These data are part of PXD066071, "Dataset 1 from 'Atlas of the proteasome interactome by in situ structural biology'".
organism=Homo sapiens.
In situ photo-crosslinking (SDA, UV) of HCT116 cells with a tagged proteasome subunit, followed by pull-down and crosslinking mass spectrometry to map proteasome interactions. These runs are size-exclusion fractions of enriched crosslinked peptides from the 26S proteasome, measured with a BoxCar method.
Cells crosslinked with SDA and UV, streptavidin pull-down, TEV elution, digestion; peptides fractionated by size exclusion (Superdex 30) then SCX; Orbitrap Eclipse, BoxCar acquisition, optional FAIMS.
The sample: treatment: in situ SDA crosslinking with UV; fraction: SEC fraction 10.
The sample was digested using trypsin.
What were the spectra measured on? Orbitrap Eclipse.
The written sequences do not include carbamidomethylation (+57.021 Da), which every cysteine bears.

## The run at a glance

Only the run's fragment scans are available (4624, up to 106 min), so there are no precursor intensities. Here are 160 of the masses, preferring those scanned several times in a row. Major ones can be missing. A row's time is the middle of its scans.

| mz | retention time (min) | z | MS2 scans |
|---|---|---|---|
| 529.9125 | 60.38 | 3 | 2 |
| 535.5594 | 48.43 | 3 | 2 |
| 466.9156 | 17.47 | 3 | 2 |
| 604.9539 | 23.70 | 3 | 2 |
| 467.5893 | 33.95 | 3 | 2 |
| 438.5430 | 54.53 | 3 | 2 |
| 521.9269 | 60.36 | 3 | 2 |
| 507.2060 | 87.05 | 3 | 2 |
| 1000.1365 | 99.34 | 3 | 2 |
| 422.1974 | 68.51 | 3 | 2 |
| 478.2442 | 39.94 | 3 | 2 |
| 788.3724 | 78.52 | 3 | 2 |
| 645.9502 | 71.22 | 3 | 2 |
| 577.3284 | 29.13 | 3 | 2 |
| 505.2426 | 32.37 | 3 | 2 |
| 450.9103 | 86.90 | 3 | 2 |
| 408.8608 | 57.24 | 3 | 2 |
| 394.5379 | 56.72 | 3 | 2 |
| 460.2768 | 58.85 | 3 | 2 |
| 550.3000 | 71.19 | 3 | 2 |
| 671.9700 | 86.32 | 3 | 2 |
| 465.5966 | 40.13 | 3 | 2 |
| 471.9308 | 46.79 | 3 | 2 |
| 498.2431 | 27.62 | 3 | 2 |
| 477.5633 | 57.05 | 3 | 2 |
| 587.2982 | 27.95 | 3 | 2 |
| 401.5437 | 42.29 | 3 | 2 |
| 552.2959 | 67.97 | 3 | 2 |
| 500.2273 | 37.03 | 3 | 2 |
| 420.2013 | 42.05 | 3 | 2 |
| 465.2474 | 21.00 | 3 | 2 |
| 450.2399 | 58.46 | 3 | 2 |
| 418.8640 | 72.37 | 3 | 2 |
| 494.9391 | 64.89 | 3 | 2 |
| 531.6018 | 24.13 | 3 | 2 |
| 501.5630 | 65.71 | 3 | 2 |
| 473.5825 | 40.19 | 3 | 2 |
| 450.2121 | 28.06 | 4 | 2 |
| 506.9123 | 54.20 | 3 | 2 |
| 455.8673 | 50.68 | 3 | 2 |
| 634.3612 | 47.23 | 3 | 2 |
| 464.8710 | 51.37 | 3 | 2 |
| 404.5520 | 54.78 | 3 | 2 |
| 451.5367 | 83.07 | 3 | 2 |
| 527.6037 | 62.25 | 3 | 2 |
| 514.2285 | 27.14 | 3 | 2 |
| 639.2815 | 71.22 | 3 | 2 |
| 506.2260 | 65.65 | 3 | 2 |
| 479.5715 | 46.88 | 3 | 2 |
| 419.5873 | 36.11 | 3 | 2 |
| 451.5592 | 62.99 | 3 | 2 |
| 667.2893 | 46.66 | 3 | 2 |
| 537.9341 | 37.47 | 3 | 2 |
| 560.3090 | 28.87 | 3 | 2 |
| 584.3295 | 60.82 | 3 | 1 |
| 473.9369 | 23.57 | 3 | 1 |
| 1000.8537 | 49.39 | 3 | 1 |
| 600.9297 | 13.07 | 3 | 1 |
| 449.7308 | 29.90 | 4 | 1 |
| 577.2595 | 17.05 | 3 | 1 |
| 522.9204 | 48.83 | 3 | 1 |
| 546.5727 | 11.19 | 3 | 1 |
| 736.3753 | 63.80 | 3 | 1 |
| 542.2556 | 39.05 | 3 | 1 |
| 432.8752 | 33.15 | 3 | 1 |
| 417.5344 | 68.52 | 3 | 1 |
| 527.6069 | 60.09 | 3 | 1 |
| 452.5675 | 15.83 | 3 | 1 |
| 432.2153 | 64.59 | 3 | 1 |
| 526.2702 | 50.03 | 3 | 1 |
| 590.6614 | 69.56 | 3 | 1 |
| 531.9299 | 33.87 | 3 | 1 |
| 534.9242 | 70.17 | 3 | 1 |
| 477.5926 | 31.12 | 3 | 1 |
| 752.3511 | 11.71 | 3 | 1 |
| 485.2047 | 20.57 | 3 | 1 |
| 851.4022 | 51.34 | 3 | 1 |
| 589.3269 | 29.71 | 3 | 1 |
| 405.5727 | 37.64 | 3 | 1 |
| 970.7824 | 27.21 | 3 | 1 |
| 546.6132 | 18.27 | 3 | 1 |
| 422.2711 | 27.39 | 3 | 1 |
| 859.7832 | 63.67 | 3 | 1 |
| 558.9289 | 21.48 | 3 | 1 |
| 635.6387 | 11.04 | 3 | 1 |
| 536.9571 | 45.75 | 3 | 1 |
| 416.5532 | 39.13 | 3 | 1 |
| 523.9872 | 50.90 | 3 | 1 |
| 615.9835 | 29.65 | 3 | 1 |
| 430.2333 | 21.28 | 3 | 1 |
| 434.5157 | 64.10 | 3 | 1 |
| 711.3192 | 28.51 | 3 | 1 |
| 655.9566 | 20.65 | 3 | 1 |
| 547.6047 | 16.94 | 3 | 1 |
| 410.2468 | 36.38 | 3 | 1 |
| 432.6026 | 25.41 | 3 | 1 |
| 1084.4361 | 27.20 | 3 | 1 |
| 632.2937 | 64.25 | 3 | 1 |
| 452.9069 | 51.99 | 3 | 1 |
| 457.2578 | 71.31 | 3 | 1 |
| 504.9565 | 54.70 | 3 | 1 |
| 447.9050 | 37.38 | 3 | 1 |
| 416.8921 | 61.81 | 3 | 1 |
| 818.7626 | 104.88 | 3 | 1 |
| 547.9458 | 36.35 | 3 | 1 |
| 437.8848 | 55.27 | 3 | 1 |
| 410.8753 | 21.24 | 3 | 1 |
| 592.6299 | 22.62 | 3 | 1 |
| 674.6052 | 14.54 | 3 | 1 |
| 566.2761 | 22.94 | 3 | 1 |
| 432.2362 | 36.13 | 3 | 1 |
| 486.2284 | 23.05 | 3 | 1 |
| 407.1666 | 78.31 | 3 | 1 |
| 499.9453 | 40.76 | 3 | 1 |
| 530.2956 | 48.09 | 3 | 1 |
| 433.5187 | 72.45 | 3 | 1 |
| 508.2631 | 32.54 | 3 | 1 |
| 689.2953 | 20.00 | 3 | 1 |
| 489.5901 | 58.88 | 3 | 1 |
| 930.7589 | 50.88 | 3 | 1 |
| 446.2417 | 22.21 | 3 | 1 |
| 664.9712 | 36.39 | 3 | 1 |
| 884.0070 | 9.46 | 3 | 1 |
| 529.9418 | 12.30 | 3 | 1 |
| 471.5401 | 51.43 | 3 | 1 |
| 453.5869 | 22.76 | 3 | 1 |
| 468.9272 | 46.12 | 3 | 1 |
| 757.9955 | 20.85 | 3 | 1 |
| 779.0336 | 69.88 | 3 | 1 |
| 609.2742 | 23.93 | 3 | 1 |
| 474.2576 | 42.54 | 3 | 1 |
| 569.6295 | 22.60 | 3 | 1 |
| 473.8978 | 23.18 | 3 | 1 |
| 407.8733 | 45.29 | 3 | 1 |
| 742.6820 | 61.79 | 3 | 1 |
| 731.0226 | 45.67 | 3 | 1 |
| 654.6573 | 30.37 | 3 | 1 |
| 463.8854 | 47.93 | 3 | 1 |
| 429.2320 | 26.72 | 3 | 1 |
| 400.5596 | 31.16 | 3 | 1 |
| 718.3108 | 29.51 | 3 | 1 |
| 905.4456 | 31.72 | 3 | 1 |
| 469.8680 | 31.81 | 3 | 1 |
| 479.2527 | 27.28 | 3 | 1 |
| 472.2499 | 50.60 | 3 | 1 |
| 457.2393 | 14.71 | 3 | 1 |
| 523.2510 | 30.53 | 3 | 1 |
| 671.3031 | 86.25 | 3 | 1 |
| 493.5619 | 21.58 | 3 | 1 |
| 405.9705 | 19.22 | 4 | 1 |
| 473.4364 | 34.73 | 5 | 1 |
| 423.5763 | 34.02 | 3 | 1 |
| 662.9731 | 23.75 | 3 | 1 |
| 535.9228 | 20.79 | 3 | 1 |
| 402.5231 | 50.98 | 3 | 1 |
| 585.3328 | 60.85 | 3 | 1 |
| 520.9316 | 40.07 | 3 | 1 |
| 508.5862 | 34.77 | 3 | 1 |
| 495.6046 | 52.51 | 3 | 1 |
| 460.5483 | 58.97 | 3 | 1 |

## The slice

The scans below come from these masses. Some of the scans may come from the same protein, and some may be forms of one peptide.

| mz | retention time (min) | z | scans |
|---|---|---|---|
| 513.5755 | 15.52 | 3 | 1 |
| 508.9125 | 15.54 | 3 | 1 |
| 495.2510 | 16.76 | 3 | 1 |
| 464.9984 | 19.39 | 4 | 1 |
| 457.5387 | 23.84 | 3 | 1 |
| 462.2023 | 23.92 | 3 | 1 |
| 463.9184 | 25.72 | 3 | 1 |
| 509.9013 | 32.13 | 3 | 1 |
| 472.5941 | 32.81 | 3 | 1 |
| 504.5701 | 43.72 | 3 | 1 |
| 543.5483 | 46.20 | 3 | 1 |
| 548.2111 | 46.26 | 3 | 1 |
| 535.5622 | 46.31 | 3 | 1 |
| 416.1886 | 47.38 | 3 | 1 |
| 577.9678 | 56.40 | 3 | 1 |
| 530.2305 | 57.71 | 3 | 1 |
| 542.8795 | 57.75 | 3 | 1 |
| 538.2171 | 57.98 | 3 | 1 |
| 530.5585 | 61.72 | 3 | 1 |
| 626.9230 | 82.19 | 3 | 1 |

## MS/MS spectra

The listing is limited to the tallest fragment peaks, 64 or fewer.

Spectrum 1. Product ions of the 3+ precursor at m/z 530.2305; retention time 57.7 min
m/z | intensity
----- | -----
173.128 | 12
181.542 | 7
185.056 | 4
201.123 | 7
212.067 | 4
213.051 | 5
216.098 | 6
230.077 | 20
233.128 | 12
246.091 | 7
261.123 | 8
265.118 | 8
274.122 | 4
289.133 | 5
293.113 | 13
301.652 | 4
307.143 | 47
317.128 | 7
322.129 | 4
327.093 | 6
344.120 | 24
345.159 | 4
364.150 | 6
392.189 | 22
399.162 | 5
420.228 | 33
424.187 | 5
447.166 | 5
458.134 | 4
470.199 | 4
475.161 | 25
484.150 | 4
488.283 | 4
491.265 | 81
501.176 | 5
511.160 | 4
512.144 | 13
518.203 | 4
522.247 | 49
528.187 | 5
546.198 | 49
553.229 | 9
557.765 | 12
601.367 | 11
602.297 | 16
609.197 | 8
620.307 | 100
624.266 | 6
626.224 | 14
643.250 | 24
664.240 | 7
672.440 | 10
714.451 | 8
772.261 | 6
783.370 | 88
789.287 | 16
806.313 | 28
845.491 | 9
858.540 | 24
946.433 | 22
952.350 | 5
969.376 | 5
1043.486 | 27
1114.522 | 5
Hits:
1. DNNMAPYYEALCK: 0.99
From: 26S proteasome non-ATPase regulatory subunit 6 (PSMD6, Q15008)
Peak annotations: y5 = 620.307, y6 = 783.370, y4 = 491.265, b5 = 546.198, y8²⁺ = 522.247, y2 = 307.143, y3 = 420.228, b7 = 806.313, y8 = 1043.486, b4 = 475.161, b3 = 344.120, b6 = 643.250, y6²⁺ = 392.189, y7 = 946.433, b2 = 230.077, b7-NH3 = 789.287, y5-H2O = 602.297, b6-NH3 = 626.224, internal-YE = 293.113, internal-PY-CO = 233.128, y9²⁺ = 557.765, internal-PYYE = 553.229, internal-PY = 261.123, internal-YE-CO = 265.118, internal-NM = 246.091, internal-NMA = 317.128, b3-NH3 = 327.093, internal-PYYEA = 624.266, internal-YEA = 364.150, b8 = 969.376, y2-H2O = 289.133, b8-NH3 = 952.350, a4 = 447.166, internal-PYY = 424.187, b5-H2O = 528.187, b2-NH3 = 213.051, y9 = 1114.522, internal-LC = 274.122, b4-NH3 = 458.134, b2-H2O = 212.067, y5-H2O²⁺ = 301.652, internal-ALC = 345.159, a5 = 518.203

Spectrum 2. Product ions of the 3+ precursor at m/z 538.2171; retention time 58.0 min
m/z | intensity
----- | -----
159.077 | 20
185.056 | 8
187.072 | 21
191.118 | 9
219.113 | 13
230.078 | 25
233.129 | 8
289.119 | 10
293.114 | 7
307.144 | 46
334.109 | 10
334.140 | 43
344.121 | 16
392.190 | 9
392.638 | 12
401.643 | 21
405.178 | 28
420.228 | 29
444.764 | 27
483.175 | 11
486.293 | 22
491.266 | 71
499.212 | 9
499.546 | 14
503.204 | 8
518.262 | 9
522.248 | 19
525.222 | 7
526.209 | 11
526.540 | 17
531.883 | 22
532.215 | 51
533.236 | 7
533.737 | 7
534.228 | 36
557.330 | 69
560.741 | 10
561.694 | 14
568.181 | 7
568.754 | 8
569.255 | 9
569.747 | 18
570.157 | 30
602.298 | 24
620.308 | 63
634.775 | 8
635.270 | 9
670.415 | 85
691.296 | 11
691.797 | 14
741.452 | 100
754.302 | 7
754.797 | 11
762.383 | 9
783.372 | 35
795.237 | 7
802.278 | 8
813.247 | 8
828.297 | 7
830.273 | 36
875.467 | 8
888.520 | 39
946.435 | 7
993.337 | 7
Hits: unassigned

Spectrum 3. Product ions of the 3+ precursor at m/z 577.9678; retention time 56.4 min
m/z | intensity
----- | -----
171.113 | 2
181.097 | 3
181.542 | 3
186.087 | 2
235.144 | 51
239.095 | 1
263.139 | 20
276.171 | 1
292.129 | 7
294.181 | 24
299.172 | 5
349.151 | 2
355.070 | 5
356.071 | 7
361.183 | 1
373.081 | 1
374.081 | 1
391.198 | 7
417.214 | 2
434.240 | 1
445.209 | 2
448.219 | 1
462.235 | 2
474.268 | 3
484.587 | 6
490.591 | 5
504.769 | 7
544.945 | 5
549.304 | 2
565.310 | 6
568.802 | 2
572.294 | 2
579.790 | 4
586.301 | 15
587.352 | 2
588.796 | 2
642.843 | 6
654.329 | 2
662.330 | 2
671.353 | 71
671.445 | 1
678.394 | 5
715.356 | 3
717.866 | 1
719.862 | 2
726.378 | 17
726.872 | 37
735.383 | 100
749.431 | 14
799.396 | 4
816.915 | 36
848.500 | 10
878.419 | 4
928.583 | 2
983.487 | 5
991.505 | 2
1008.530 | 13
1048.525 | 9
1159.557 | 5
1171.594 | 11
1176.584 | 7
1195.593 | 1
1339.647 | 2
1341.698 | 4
Hits:
1. VYQGLYCVAIRDFK: 0.99
From: 26S proteasome non-ATPase regulatory subunit 6 (PSMD6, Q15008)
Peak annotations: y12²⁺ = 735.383, y11²⁺ = 671.353, a2 = 235.144, y12-NH3²⁺ = 726.872, y13²⁺ = 816.915, y2 = 294.181, b2 = 263.139, y12-H2O²⁺ = 726.378, y9²⁺ = 586.301, y6 = 749.431, y8 = 1008.530, y9 = 1171.594, y7 = 848.500, b3 = 391.198, internal-YQ = 292.129, y8²⁺ = 504.769, y10²⁺ = 642.843, y4 = 565.310, y13³⁺ = 544.945, y5 = 678.394, y12³⁺ = 490.591, internal-QGL = 299.172, y11 = 1341.698, internal-QG = 186.087, internal-YQGL = 462.235, internal-YQG = 349.151, b12²⁺ = 719.862, y8-NH3 = 991.505, internal-GL = 171.113, p-NH3³⁺ = 572.294, y2-H2O = 276.171, b4 = 448.219

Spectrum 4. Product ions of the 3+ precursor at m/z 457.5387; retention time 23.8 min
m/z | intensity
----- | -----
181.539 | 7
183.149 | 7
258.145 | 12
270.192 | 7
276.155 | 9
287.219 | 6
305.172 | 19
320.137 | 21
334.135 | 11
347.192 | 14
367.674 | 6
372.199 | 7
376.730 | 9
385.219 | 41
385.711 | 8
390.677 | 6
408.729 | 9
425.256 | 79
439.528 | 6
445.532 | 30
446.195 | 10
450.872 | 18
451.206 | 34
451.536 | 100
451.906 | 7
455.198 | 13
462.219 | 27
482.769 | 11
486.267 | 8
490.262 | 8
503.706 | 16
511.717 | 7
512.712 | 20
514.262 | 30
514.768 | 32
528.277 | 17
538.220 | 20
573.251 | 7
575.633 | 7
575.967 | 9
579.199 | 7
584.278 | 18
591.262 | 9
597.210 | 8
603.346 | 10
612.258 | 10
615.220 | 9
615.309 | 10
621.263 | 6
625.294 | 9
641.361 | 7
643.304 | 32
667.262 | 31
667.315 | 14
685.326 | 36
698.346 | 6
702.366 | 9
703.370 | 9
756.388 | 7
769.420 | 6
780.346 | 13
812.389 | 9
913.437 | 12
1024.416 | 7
Hits:
1. RLDEELEDAEK, carrying an aluminium ion in place of three protons (+23.958 Da) at an undetermined site: 0.90
From: 26S proteasome non-ATPase regulatory subunit 6 (PSMD6, Q15008)
Peak annotations: p-H2O³⁺ = 451.536, b3 = 385.219, b5 = 667.262, b4 = 514.262, y4 = 462.219, b8²⁺ = 512.712, b8-H2O²⁺ = 503.706, y3 = 347.192, b7²⁺ = 455.198, b6 = 780.346, y2-H2O = 258.145, b5²⁺ = 334.135, b7-H2O²⁺ = 446.195, y5 = 591.262, y2 = 276.155, a4 = 486.267, y5-H2O = 573.251, b2 = 270.192, b8 = 1024.416, b6²⁺ = 390.677

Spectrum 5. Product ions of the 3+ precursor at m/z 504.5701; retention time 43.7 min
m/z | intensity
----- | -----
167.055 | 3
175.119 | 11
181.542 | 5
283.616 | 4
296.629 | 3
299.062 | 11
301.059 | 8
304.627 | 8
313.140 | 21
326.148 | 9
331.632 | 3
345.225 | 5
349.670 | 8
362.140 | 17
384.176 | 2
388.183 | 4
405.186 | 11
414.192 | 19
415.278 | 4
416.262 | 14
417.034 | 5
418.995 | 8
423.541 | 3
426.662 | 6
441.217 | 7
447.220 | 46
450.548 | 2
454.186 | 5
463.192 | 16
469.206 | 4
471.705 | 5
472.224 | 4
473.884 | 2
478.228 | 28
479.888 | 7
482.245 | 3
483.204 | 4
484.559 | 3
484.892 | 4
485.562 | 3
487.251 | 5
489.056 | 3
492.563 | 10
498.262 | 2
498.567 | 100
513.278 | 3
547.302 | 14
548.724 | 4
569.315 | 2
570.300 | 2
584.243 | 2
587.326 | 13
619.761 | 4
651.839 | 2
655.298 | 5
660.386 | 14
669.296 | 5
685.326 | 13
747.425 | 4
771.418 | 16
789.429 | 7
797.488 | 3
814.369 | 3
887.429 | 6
Hits:
1. GDAAVRDELMAAVR plus a calcium ion in place of two protons (+37.947 Da), site not determined: 0.90
From: 26S proteasome non-ATPase regulatory subunit 6 (PSMD6, Q15008)
Peak annotations: p-H2O³⁺ = 498.567, y12³⁺ = 447.220, y8-NH3²⁺ = 463.192, y4 = 416.262, y5 = 547.302, y6 = 660.386, b7 = 685.326, y7-H2O²⁺ = 405.186, y1 = 175.119, b8²⁺ = 426.662, y8²⁺ = 471.705, b13²⁺ = 669.296, y3 = 345.225, b12²⁺ = 619.761, b9²⁺ = 483.204, b10²⁺ = 548.724, y13³⁺ = 485.562, y11³⁺ = 423.541, b6 = 570.300, b11²⁺ = 584.243

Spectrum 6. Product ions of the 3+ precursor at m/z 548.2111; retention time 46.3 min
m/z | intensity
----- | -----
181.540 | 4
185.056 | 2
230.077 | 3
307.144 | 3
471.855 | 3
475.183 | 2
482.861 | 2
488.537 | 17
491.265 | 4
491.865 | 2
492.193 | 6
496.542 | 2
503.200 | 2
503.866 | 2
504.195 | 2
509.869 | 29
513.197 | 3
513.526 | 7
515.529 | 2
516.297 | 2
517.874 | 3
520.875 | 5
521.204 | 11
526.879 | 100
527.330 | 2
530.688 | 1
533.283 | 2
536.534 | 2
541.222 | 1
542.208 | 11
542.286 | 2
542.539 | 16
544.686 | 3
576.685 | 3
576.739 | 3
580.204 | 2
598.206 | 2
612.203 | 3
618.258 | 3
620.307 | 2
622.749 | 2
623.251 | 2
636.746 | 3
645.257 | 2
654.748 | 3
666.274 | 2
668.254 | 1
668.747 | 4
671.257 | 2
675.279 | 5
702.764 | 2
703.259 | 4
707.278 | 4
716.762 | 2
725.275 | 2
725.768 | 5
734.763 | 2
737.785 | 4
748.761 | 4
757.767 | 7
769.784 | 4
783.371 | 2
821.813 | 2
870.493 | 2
Hits: unassigned

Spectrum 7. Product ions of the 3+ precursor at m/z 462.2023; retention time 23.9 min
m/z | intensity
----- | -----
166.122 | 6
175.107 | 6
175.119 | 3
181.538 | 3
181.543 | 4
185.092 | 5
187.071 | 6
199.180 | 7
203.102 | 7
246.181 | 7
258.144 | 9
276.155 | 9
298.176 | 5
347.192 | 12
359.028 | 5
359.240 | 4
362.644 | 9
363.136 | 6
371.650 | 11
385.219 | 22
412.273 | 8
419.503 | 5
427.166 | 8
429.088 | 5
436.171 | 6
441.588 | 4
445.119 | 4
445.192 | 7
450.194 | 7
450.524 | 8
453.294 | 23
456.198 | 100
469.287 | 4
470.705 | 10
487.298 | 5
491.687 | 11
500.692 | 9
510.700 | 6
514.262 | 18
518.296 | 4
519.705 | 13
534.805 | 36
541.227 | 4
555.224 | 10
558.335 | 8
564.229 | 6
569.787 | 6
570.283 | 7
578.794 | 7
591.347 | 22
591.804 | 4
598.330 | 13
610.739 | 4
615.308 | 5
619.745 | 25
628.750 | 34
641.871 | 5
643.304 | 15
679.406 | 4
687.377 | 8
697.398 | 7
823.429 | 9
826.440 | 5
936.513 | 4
Compared with scan 4, the neutral mass is about 13.99 Da heavier. The peaks in common include that scan's b3, b4, y2 and y3. Moved by the same mass, divided by the ion's charge: scan 4's b8²⁺ to 519.705.
Hits:
1. RLDEELEDAEK, carrying a calcium ion in place of two protons (+37.947 Da) at an undetermined site: 0.90
From: 26S proteasome non-ATPase regulatory subunit 6 (PSMD6, Q15008)
Peak annotations: p-H2O³⁺ = 456.198, b10²⁺ = 619.745, b3 = 385.219, b4 = 514.262, b5 = 643.304, b8²⁺ = 519.705, y3 = 347.192, y6²⁺ = 371.650, y8-H2O²⁺ = 491.687, b9²⁺ = 555.224, y2 = 276.155, y2-H2O = 258.144, y8²⁺ = 500.692, y6-H2O²⁺ = 362.644, y7-H2O²⁺ = 427.166, y4-NH3 = 445.192, internal-DA = 187.071, y6-NH3²⁺ = 363.136, y7²⁺ = 436.171, b8-H2O²⁺ = 510.700, a5 = 615.308, b10-H2O²⁺ = 610.739

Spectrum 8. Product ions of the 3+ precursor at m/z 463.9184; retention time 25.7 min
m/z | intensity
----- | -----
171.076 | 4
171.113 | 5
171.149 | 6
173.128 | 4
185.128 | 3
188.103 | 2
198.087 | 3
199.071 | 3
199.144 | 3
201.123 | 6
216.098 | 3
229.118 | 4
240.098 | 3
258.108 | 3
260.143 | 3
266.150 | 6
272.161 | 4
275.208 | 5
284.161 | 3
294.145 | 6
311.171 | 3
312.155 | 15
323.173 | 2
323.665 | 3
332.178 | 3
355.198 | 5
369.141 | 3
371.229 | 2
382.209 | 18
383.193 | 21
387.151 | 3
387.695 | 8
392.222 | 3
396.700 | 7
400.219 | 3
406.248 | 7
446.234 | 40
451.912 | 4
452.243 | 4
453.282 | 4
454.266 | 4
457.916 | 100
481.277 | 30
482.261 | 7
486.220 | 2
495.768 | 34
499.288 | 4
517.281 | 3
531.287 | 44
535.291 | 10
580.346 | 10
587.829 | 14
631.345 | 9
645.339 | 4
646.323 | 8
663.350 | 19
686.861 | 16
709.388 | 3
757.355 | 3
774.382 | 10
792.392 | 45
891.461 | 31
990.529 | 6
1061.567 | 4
Hits:
1. QSLAVVEQEMKK: 0.99
From: 26S proteasome non-ATPase regulatory subunit 6 (PSMD6, Q15008)
Peak annotations: p-H2O³⁺ = 457.916, y6 = 792.392, y9²⁺ = 531.287, y7²⁺ = 446.234, y8²⁺ = 495.768, y7 = 891.461, b5-H2O = 481.277, b4-NH3 = 383.193, y5 = 663.350, b4-H2O = 382.209, b3-NH3 = 312.155, y10²⁺ = 587.829, b6-H2O = 580.346, y6-H2O = 774.382, y4 = 535.291, y11²⁺ = 631.345, y5-NH3 = 646.323, y6-H2O²⁺ = 387.695, y3 = 406.248, y6²⁺ = 396.700, b5-NH3 = 482.261, y8 = 990.529, internal-SL = 201.123, internal-VV-CO = 171.149, y2 = 275.208, internal-AV = 171.113, y5-H2O = 645.339, b5 = 499.288, internal-VE = 229.118, internal-SL-CO = 173.128, y9 = 1061.567, internal-SLA = 272.161, b7-H2O = 709.388, b4 = 400.219, y10³⁺ = 392.222, b2-NH3 = 199.071, b3-H2O = 311.171, internal-EQE-H2O = 369.141, internal-EQ-H2O = 240.098, y5-NH3²⁺ = 323.665, internal-MK = 260.143, b2-H2O = 198.087, y5²⁺ = 332.178, internal-LA = 185.128, y4-H2O = 517.281, internal-VV = 199.144, b2 = 216.098, internal-EQ = 258.108, internal-EQE = 387.151, internal-VEQE = 486.220, a2 = 188.103, internal-SLAV = 371.229, y5-H2O²⁺ = 323.173

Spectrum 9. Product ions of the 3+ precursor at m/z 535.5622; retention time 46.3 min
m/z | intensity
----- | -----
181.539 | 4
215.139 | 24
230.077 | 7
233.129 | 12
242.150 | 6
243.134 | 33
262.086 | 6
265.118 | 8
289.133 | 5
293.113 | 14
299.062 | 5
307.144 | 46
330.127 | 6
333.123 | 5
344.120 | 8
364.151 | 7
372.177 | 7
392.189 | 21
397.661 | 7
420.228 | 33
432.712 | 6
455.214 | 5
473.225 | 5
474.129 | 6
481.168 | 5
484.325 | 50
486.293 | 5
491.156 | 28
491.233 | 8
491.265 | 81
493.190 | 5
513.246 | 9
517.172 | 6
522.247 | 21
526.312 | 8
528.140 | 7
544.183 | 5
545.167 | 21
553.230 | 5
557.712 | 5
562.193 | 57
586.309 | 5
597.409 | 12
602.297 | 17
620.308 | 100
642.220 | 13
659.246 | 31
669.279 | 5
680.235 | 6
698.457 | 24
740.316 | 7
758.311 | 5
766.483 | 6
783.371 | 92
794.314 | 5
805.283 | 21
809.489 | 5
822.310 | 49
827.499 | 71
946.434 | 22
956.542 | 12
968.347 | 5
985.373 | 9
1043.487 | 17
Against scan 1, this peptide measures about 16.00 Da heavier. Shared peaks include scan 1's y3, y4, y5, y6, y6²⁺, y7, y8 and y8²⁺. Shifted by that mass: that scan's b4 to 491.156, b5 to 562.193, b6 to 659.246, b7 to 822.310, b8 to 985.373.
Hits:
1. DNNM[Oxidation]APYYEALCK: 0.99
From: 26S proteasome non-ATPase regulatory subunit 6 (PSMD6, Q15008)
Peak annotations: y5 = 620.308, y6 = 783.371, y4 = 491.265, b5 = 562.193, b7 = 822.310, y2 = 307.144, y3 = 420.228, b6 = 659.246, b4 = 491.156, y7 = 946.434, y6²⁺ = 392.189, y8²⁺ = 522.247, b5-NH3 = 545.167, b7-NH3 = 805.283, y5-H2O = 602.297, y8 = 1043.487, internal-YE = 293.113, b6-NH3 = 642.220, y8-H2O²⁺ = 513.246, b8 = 985.373, internal-YE-CO = 265.118, b3 = 344.120, internal-YEA = 364.151, b2 = 230.077, b4-NH3 = 474.129, internal-NM[Oxidation] = 262.086, b8-NH3 = 968.347, a7 = 794.314, internal-PYYE = 553.230, b7-CH4SO = 758.311, y2-H2O = 289.133, internal-NM[Oxidation]A = 333.123, b5-H2O = 544.183

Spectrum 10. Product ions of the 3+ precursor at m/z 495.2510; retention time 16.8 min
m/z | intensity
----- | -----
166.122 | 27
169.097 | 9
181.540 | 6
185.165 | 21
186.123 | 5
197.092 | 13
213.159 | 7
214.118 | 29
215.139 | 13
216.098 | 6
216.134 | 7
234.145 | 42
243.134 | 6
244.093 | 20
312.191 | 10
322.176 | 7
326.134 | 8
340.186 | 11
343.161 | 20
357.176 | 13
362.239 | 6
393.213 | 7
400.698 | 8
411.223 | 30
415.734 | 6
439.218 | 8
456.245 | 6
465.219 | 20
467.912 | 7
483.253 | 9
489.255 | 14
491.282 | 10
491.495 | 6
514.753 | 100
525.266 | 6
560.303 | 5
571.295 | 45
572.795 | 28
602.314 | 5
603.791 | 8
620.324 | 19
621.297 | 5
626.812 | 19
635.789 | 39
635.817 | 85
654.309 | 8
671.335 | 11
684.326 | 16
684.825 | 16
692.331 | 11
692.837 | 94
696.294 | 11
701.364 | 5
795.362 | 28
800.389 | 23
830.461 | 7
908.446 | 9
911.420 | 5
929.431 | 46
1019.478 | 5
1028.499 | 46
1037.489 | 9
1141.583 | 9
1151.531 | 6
Hits:
1. VNEIVETN[Ammonia-loss]RPDSK: 0.70
From: 26S proteasome non-ATPase regulatory subunit 6 (PSMD6, Q15008), if the peptide is right
Peak annotations: y9²⁺ = 514.753, y12²⁺ = 692.837, y11²⁺ = 635.817, y9 = 1028.499, y8 = 929.431, y10²⁺ = 571.295, y2 = 234.145, b2 = 214.118, y7 = 800.389, internal-IV-CO = 185.165, internal-NE = 244.093, y8²⁺ = 465.219, b3 = 343.161, y11-H2O²⁺ = 626.812, y12-NH3²⁺ 13C = 684.825, y12-NH3²⁺ = 684.326, internal-NEI = 357.176, b2-NH3 = 197.092, internal-EI-CO = 215.139, y10 = 1141.583, b4-NH3 = 439.218, y7²⁺ = 400.698, b3-NH3 = 326.134, internal-IV = 213.159, y2-H2O = 216.134, internal-EI = 243.134, b4 = 456.245, internal-NE-CO = 216.098, y8-H2O = 911.420, a2 = 186.123

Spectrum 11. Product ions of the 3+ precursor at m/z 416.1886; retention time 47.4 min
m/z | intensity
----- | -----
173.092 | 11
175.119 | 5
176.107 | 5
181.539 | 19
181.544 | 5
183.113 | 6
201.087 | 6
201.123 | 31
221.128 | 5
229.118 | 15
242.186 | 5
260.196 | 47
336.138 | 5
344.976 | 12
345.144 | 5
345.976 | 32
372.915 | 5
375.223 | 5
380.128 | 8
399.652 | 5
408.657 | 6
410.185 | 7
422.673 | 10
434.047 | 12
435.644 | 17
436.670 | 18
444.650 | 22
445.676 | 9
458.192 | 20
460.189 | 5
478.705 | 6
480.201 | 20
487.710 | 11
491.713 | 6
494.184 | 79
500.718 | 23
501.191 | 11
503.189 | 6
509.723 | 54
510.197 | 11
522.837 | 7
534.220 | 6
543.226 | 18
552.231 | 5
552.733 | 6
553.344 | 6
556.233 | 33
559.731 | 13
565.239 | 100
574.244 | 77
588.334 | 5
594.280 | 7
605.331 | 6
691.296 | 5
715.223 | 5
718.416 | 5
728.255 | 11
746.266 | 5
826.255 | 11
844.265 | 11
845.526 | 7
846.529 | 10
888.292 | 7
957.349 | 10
Hits:
1. VEVTEFEDIK + a calcium ion in place of two protons (+37.947 Da) (site open): 0.90
From: Protein SET (SET, Q01105) (or a close relative)
Peak annotations: y9-H2O²⁺ = 565.239, y9²⁺ = 574.244, y8²⁺ = 509.723, y2 = 260.196, a2 = 201.123, y8-H2O²⁺ = 500.718, b2 = 229.118, p-H2O³⁺ = 410.185, y2-H2O = 242.186, y5²⁺ = 345.144, y3 = 375.223, y7²⁺ = 460.189, y5-H2O²⁺ = 336.138

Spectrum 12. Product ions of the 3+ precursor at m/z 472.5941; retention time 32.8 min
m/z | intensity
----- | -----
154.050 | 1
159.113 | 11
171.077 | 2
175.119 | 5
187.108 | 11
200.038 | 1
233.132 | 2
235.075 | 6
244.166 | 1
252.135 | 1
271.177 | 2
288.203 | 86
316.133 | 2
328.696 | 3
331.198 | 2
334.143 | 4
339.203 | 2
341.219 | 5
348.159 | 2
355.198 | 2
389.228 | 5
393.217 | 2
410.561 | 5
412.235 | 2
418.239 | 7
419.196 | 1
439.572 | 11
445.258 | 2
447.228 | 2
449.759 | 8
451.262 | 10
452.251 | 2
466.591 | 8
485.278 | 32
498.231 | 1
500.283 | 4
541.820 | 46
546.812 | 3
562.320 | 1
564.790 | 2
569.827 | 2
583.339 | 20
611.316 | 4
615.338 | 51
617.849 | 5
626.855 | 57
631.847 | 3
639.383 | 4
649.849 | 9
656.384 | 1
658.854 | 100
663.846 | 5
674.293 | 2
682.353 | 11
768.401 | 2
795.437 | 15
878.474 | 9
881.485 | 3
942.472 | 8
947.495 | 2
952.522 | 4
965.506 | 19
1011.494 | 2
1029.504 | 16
Hits:
1. VSM[Oxidation]IALERPDLR: 0.99
From: 26S proteasome non-ATPase regulatory subunit 6 (PSMD6, Q15008)
Peak annotations: y11²⁺ = 658.854, y2 = 288.203, y11-CH4SO²⁺ = 626.855, y10²⁺ = 615.338, y9²⁺ = 541.820, y8²⁺ = 485.278, y10-CH4SO²⁺ = 583.339, a2 = 159.113, b2 = 187.108, y11³⁺ = 439.572, p-CH4SO³⁺ = 451.262, y11-H2O²⁺ = 649.849, p-H2O³⁺ = 466.591, y7²⁺ = 449.759, internal-SM[Oxidation] = 235.075, y10³⁺ = 410.561, y1 = 175.119, b3 = 334.143, y4 = 500.283, y8-NH3 = 952.522, y5²⁺ = 328.696, y7-NH3 = 881.485, b3-H2O = 316.133, y6²⁺ = 393.217, y6-NH3 = 768.401, b10²⁺ = 564.790, y2-NH3 = 271.177, internal-SM[Oxidation]I = 348.159, b4 = 447.228, y5 = 656.384, internal-ERPD = 498.231, internal-SM[Oxidation]IA = 419.196

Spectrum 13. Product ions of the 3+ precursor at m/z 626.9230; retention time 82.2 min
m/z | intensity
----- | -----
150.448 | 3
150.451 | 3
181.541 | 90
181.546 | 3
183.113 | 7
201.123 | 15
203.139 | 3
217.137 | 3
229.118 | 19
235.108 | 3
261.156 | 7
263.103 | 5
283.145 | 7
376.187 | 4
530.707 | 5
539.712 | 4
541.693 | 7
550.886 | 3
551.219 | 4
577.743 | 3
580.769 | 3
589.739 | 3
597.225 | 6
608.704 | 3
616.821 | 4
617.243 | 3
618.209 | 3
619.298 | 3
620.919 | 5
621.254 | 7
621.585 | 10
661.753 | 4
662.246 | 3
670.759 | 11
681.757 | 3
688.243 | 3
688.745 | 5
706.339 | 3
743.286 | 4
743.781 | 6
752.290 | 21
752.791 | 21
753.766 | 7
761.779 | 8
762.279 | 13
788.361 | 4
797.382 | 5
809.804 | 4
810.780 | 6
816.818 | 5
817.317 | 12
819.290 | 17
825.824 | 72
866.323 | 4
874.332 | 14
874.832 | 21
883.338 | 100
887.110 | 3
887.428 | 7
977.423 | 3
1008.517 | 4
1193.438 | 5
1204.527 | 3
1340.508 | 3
Hits:
1. IDFYFDENPYFENK + a calcium ion in place of two protons (+37.947 Da) (site open): 0.90
From: Protein SET (SET, Q01105) (or a close relative)
Peak annotations: y13²⁺ = 883.338, y12²⁺ = 825.824, y11²⁺ 13C = 752.791, y13-NH3²⁺ = 874.832, y11²⁺ = 752.290, b2 = 229.118, a2 = 201.123, y13-H2O²⁺ = 874.332, y12-NH3²⁺ = 817.317, y10²⁺ = 670.759, p-H2O³⁺ 13C2 = 621.585, y2 = 261.156, p-H2O³⁺ 13C = 621.254, y9²⁺ = 597.225, y11-NH3²⁺ = 743.781, p-H2O³⁺ = 620.919, y6 = 797.382, internal-DF = 263.103, y12-H2O²⁺ = 816.818, y8-H2O²⁺ = 530.707, y9 = 1193.438, y12³⁺ 13C = 551.219, y8²⁺ = 539.712, y10-H2O²⁺ = 661.753, b3 = 376.187, y11-H2O²⁺ = 743.286, y10 = 1340.508, y10-NH3²⁺ = 662.246, y12³⁺ = 550.886, internal-DF-CO = 235.108

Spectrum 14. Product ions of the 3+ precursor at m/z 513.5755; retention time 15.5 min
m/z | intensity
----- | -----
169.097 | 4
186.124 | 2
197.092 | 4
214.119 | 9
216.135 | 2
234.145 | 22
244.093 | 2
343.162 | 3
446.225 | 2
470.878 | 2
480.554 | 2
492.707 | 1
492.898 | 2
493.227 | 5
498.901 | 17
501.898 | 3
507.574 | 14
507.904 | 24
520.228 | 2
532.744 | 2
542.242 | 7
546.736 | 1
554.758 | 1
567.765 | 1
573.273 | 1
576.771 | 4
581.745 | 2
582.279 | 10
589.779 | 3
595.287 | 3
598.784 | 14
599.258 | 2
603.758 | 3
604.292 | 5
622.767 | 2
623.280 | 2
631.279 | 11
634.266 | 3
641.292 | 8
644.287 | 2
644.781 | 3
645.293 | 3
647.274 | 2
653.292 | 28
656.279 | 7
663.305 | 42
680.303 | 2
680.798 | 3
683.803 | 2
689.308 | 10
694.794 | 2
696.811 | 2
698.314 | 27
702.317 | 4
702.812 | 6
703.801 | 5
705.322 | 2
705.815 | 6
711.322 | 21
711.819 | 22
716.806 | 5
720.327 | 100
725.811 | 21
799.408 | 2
Hits:
1. VNEIVETNRPDSK + a calcium ion in place of two protons (+37.947 Da) (site open): 0.90
From: 26S proteasome non-ATPase regulatory subunit 6 (PSMD6, Q15008)
Peak annotations: y12²⁺ = 720.327, y11²⁺ = 663.305, b11²⁺ = 653.292, p-NH3³⁺ = 507.904, y12-NH3²⁺ = 711.819, y2 = 234.145, y12-H2O²⁺ = 711.322, y10²⁺ = 598.784, p-H2O³⁺ = 507.574, b2 = 214.119, y9²⁺ = 542.242, b2-NH3 = 197.092, b3 = 343.162, b11-NH3²⁺ = 644.781, y10-H2O²⁺ = 589.779, a2 = 186.124, b11-H2O²⁺ = 644.287, y2-H2O = 216.135, b12²⁺ = 696.811, y12³⁺ = 480.554, y4 = 446.225, y7-H2O = 799.408, internal-NE = 244.093, y8²⁺ = 492.707

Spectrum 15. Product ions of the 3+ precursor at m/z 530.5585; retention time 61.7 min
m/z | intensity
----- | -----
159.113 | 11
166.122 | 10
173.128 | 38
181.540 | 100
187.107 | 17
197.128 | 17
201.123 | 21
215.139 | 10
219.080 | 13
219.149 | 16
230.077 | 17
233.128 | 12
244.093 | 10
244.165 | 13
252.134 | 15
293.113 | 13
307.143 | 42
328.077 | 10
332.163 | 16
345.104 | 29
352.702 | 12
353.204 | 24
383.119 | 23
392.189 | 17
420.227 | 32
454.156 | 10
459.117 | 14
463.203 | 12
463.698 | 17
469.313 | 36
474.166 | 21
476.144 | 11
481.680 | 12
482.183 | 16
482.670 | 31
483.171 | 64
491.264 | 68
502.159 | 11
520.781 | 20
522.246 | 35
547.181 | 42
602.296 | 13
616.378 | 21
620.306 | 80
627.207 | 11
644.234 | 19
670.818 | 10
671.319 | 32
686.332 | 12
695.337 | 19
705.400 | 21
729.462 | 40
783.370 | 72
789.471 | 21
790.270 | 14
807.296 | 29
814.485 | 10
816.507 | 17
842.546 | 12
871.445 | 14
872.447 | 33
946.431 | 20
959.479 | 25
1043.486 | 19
Compared with scan 1, the neutral mass is about 0.98 Da heavier. Recurring here: that scan's y3, y4, y5, y6, y6²⁺, y7, y8 and y8²⁺. Moved by the same mass: that scan's b3 to 345.104, b4 to 476.144, b5 to 547.181, b6 to 644.234, b7 to 807.296.
Hits:
1. DNN[Deamidated]MAPYYEALCK: 0.70
2. DN[Deamidated]NMAPYYEALCK: 0.30
Positional isomers that this scan does not fully resolve.
From: 26S proteasome non-ATPase regulatory subunit 6 (PSMD6, Q15008)
Peak annotations under the best match: y5 = 620.306, y6 = 783.370, y4 = 491.264, y2 = 307.143, b5 = 547.181, y8²⁺ = 522.246, y3 = 420.227, b7 = 807.296, b3 = 345.104, y7 = 946.431, y8 = 1043.486, b6 = 644.234, b2 = 230.077, y6²⁺ = 392.189, internal-APY = 332.163, b4-NH3 = 459.117, b7-NH3 = 790.270, y5-H2O = 602.296, internal-MAPY = 463.203, b6-NH3 = 627.207, b4 = 476.144, b3-NH3 = 328.077

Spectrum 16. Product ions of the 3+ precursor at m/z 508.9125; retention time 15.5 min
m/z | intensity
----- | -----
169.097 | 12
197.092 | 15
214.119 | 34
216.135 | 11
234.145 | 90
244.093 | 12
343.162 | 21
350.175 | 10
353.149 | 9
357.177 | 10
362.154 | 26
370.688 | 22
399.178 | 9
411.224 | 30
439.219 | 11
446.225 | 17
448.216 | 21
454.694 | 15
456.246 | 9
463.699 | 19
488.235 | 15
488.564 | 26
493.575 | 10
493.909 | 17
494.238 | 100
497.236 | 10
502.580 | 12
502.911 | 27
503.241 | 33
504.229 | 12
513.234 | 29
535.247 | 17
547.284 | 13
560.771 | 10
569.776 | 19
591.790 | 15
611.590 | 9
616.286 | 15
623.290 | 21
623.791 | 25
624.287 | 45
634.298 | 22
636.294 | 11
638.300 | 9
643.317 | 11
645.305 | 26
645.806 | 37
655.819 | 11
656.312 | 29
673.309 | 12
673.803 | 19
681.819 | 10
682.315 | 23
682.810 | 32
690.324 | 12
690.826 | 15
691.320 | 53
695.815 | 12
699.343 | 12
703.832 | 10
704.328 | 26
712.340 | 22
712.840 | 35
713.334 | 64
Against scan 14, this peptide measures about 13.99 Da lighter. Shared peaks include that scan's b2, b3, y2 and y4. Moved by the same mass, divided by the ion's charge: that scan's y9²⁺ to 535.247, y10²⁺ to 591.790, y11²⁺ to 656.312, y12²⁺ to 713.334.
Hits:
1. VNEIVETNRPDSK with an aluminium ion in place of three protons (+23.958 Da) (unlocalised): 0.90
From: 26S proteasome non-ATPase regulatory subunit 6 (PSMD6, Q15008)
Peak annotations: y2 = 234.145, y12²⁺ = 713.334, b2 = 214.119, p-NH3³⁺ = 503.241, y11²⁺ = 656.312, p-H2O³⁺ = 502.911, y12-H2O²⁺ = 704.328, b3 = 343.162, y9²⁺ = 535.247, y4 = 446.225, b2-NH3 = 197.092, y10²⁺ = 591.790, y6-NH3 = 699.343, b4-NH3 = 439.219, y2-H2O = 216.135, internal-NEI = 357.177, y6-NH3²⁺ = 350.175, b4 = 456.246

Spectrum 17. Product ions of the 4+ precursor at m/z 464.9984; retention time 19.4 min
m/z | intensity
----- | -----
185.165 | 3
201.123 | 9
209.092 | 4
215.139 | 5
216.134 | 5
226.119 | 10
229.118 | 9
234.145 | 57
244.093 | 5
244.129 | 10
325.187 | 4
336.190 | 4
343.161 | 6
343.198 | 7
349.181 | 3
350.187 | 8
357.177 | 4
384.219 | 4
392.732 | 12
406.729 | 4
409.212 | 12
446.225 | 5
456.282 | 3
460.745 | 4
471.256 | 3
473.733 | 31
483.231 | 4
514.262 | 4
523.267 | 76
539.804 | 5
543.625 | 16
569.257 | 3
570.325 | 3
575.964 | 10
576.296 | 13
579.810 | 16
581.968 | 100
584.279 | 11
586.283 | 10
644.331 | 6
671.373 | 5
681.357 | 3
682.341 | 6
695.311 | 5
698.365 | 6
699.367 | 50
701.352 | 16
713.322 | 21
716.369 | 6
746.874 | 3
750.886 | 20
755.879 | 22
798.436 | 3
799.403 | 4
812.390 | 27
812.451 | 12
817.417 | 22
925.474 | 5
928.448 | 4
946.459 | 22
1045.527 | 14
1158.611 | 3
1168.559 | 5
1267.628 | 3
Hits:
1. IDKVNEIVETNRPDSK: 0.99
From: 26S proteasome non-ATPase regulatory subunit 6 (PSMD6, Q15008)
Peak annotations: y15³⁺ = 581.968, y9²⁺ = 523.267, y2 = 234.145, b6 = 699.367, y8²⁺ = 473.733, y8 = 946.459, y7 = 817.417, y13²⁺ = 750.886, y12²⁺ = 701.352, y14³⁺ = 543.625, y10²⁺ = 579.810, y9 = 1045.527, y7²⁺ = 409.212, b7 = 812.451, internal-DK = 244.129, a2 = 201.123, b2 = 229.118, b6²⁺ = 350.187, internal-DKV = 343.198, y11²⁺ = 644.331, b6-NH3 = 682.341, y6 = 716.369, y6-H2O = 698.365, internal-VNE = 343.161, y2-H2O = 216.134, internal-NE = 244.093, y4 = 446.225, a6 = 671.373, b7²⁺ = 406.729, y9-H2O²⁺ = 514.262, y8-H2O = 928.448, internal-NRPD = 483.231, p-NH3⁴⁺ = 460.745, internal-NEI = 357.177, y7-H2O = 799.403, b4 = 456.282, b5 = 570.325, y9³⁺ = 349.181, y10 = 1158.611, b6-H2O = 681.357, b12³⁺ = 471.256

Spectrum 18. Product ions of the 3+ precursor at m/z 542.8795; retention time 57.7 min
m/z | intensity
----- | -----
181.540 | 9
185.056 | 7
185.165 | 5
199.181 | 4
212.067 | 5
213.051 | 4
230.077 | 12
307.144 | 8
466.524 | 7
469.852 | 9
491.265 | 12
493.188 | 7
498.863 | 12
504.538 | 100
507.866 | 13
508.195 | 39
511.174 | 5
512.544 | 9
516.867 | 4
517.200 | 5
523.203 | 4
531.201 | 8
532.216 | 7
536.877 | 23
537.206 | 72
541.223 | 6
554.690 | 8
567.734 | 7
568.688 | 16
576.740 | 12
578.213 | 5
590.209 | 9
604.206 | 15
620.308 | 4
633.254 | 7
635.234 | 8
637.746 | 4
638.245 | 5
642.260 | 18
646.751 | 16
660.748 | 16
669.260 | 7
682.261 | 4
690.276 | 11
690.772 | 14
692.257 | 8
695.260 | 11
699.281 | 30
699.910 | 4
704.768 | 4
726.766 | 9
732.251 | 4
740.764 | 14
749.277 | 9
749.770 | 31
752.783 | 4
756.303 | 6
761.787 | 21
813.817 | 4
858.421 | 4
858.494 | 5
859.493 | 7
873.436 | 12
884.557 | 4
Compared with scan 1, this peptide measures about 37.95 Da heavier. Recurring here: scan 1's b2, y2 and y4. Shifted by that mass, divided by the ion's charge: scan 1's y8²⁺ to 541.223, y9²⁺ to 576.740.
Hits:
1. DNNMAPYYEALCK plus a calcium ion in place of two protons (+37.947 Da), site not determined: 0.90
From: 26S proteasome non-ATPase regulatory subunit 6 (PSMD6, Q15008)
Peak annotations: y12³⁺ = 504.538, p-NH3³⁺ = 537.206, y11²⁺ = 699.281, p-H2O³⁺ = 536.877, y10²⁺ = 642.260, y11-NH3²⁺ = 690.772, b2 = 230.077, y9²⁺ = 576.740, y4 = 491.265, y11-H2O²⁺ = 690.276, y2 = 307.144, y9-H2O²⁺ = 567.734, y10-H2O²⁺ = 633.254, y11³⁺ = 466.524, y8-H2O²⁺ = 532.216, y8²⁺ = 541.223, y12²⁺ = 756.303, b2-H2O = 212.067, b2-NH3 = 213.051, p²⁺ = 813.817

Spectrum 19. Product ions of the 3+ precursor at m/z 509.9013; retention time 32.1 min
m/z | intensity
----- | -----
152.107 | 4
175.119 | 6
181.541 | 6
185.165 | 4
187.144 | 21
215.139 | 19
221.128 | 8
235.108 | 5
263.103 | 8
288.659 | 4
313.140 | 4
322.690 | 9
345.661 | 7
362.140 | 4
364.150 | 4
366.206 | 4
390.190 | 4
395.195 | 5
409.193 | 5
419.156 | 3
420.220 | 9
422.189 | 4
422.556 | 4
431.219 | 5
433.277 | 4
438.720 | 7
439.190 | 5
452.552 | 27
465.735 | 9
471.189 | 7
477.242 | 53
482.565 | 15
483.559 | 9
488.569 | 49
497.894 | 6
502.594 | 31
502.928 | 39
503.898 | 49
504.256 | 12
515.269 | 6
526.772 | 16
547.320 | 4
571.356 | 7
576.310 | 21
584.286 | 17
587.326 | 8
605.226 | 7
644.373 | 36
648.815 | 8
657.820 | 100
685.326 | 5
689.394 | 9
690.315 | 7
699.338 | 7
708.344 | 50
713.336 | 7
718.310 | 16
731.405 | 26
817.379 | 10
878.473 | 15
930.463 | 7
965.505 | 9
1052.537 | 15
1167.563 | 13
Hits: unknown

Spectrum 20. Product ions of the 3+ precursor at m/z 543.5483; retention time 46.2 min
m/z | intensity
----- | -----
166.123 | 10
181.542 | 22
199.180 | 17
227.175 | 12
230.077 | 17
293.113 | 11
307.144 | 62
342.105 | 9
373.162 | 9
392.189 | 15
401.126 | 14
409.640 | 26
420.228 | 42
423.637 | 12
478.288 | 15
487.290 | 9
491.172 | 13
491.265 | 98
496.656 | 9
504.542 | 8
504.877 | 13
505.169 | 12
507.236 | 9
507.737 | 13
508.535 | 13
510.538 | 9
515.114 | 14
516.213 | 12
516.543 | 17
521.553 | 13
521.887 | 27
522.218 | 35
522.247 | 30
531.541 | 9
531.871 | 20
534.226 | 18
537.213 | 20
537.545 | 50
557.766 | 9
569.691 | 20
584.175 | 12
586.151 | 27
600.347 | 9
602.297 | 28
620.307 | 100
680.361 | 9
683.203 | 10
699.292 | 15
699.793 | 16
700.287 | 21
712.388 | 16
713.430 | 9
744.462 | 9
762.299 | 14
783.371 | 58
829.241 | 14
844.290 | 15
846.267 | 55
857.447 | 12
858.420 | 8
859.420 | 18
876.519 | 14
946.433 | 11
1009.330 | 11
Hits: unidentified

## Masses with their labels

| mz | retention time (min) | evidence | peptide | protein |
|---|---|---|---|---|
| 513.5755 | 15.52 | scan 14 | VNEIVETNRPDSK and a calcium ion in place of two protons (+37.947 Da), position not fixed by the fragments | PSMD6 |
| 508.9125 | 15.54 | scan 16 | VNEIVETNRPDSK, carrying an aluminium ion in place of three protons (+23.958 Da) at an undetermined site | PSMD6 |
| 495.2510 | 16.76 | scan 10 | VNEIVETN[Ammonia-loss]RPDSK (uncertain) | PSMD6, if the peptide is right |
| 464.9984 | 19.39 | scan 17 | IDKVNEIVETNRPDSK | PSMD6 |
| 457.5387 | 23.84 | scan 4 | RLDEELEDAEK and an aluminium ion in place of three protons (+23.958 Da), position not fixed by the fragments | PSMD6 |
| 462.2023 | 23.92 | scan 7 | RLDEELEDAEK with a calcium ion in place of two protons (+37.947 Da); the site is not settled | PSMD6 |
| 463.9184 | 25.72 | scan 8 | QSLAVVEQEMKK | PSMD6 |
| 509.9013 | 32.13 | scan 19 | unassigned | - |
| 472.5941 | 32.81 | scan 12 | VSM[Oxidation]IALERPDLR | PSMD6 |
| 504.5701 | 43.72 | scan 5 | GDAAVRDELMAAVR plus a calcium ion in place of two protons (+37.947 Da), site not determined | PSMD6 |
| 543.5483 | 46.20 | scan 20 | unassigned | - |
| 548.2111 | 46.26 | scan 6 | unassigned | - |
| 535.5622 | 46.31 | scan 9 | DNNM[Oxidation]APYYEALCK | PSMD6 |
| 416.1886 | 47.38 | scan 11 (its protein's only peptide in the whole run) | VEVTEFEDIK and a calcium ion in place of two protons (+37.947 Da), position not fixed by the fragments | SET (or a close relative) (rests on one peptide) |
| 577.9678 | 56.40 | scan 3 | VYQGLYCVAIRDFK | PSMD6 |
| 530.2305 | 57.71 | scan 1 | DNNMAPYYEALCK | PSMD6 |
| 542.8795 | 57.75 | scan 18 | DNNMAPYYEALCK with a calcium ion in place of two protons (+37.947 Da) (unlocalised) | PSMD6 |
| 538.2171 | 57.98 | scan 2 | unassigned | - |
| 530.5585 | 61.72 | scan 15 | DNN[Deamidated]MAPYYEALCK (site uncertain) | PSMD6 |
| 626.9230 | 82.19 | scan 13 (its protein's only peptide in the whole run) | IDFYFDENPYFENK with a calcium ion in place of two protons (+37.947 Da); the site is not settled | SET (or a close relative) (rests on one peptide) |

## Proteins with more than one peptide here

- Scans 1, 3, 4, 5, 7, 8, 9, 12, 14, 15, 16, 17 and 18: 8 peptides of 26S proteasome non-ATPase regulatory subunit 6 (PSMD6, Q15008). These scans cover residues 33-59, 83-93, 182-195, 226-237, 273-284 and 347-362 of its 389 residues. Scan 10 may belong here too.
- Scans 11 and 13: 2 peptides of Protein SET (SET, Q01105). These scans cover residues 123-132 and 137-150 of its 290 residues. Each could also come from a close relative.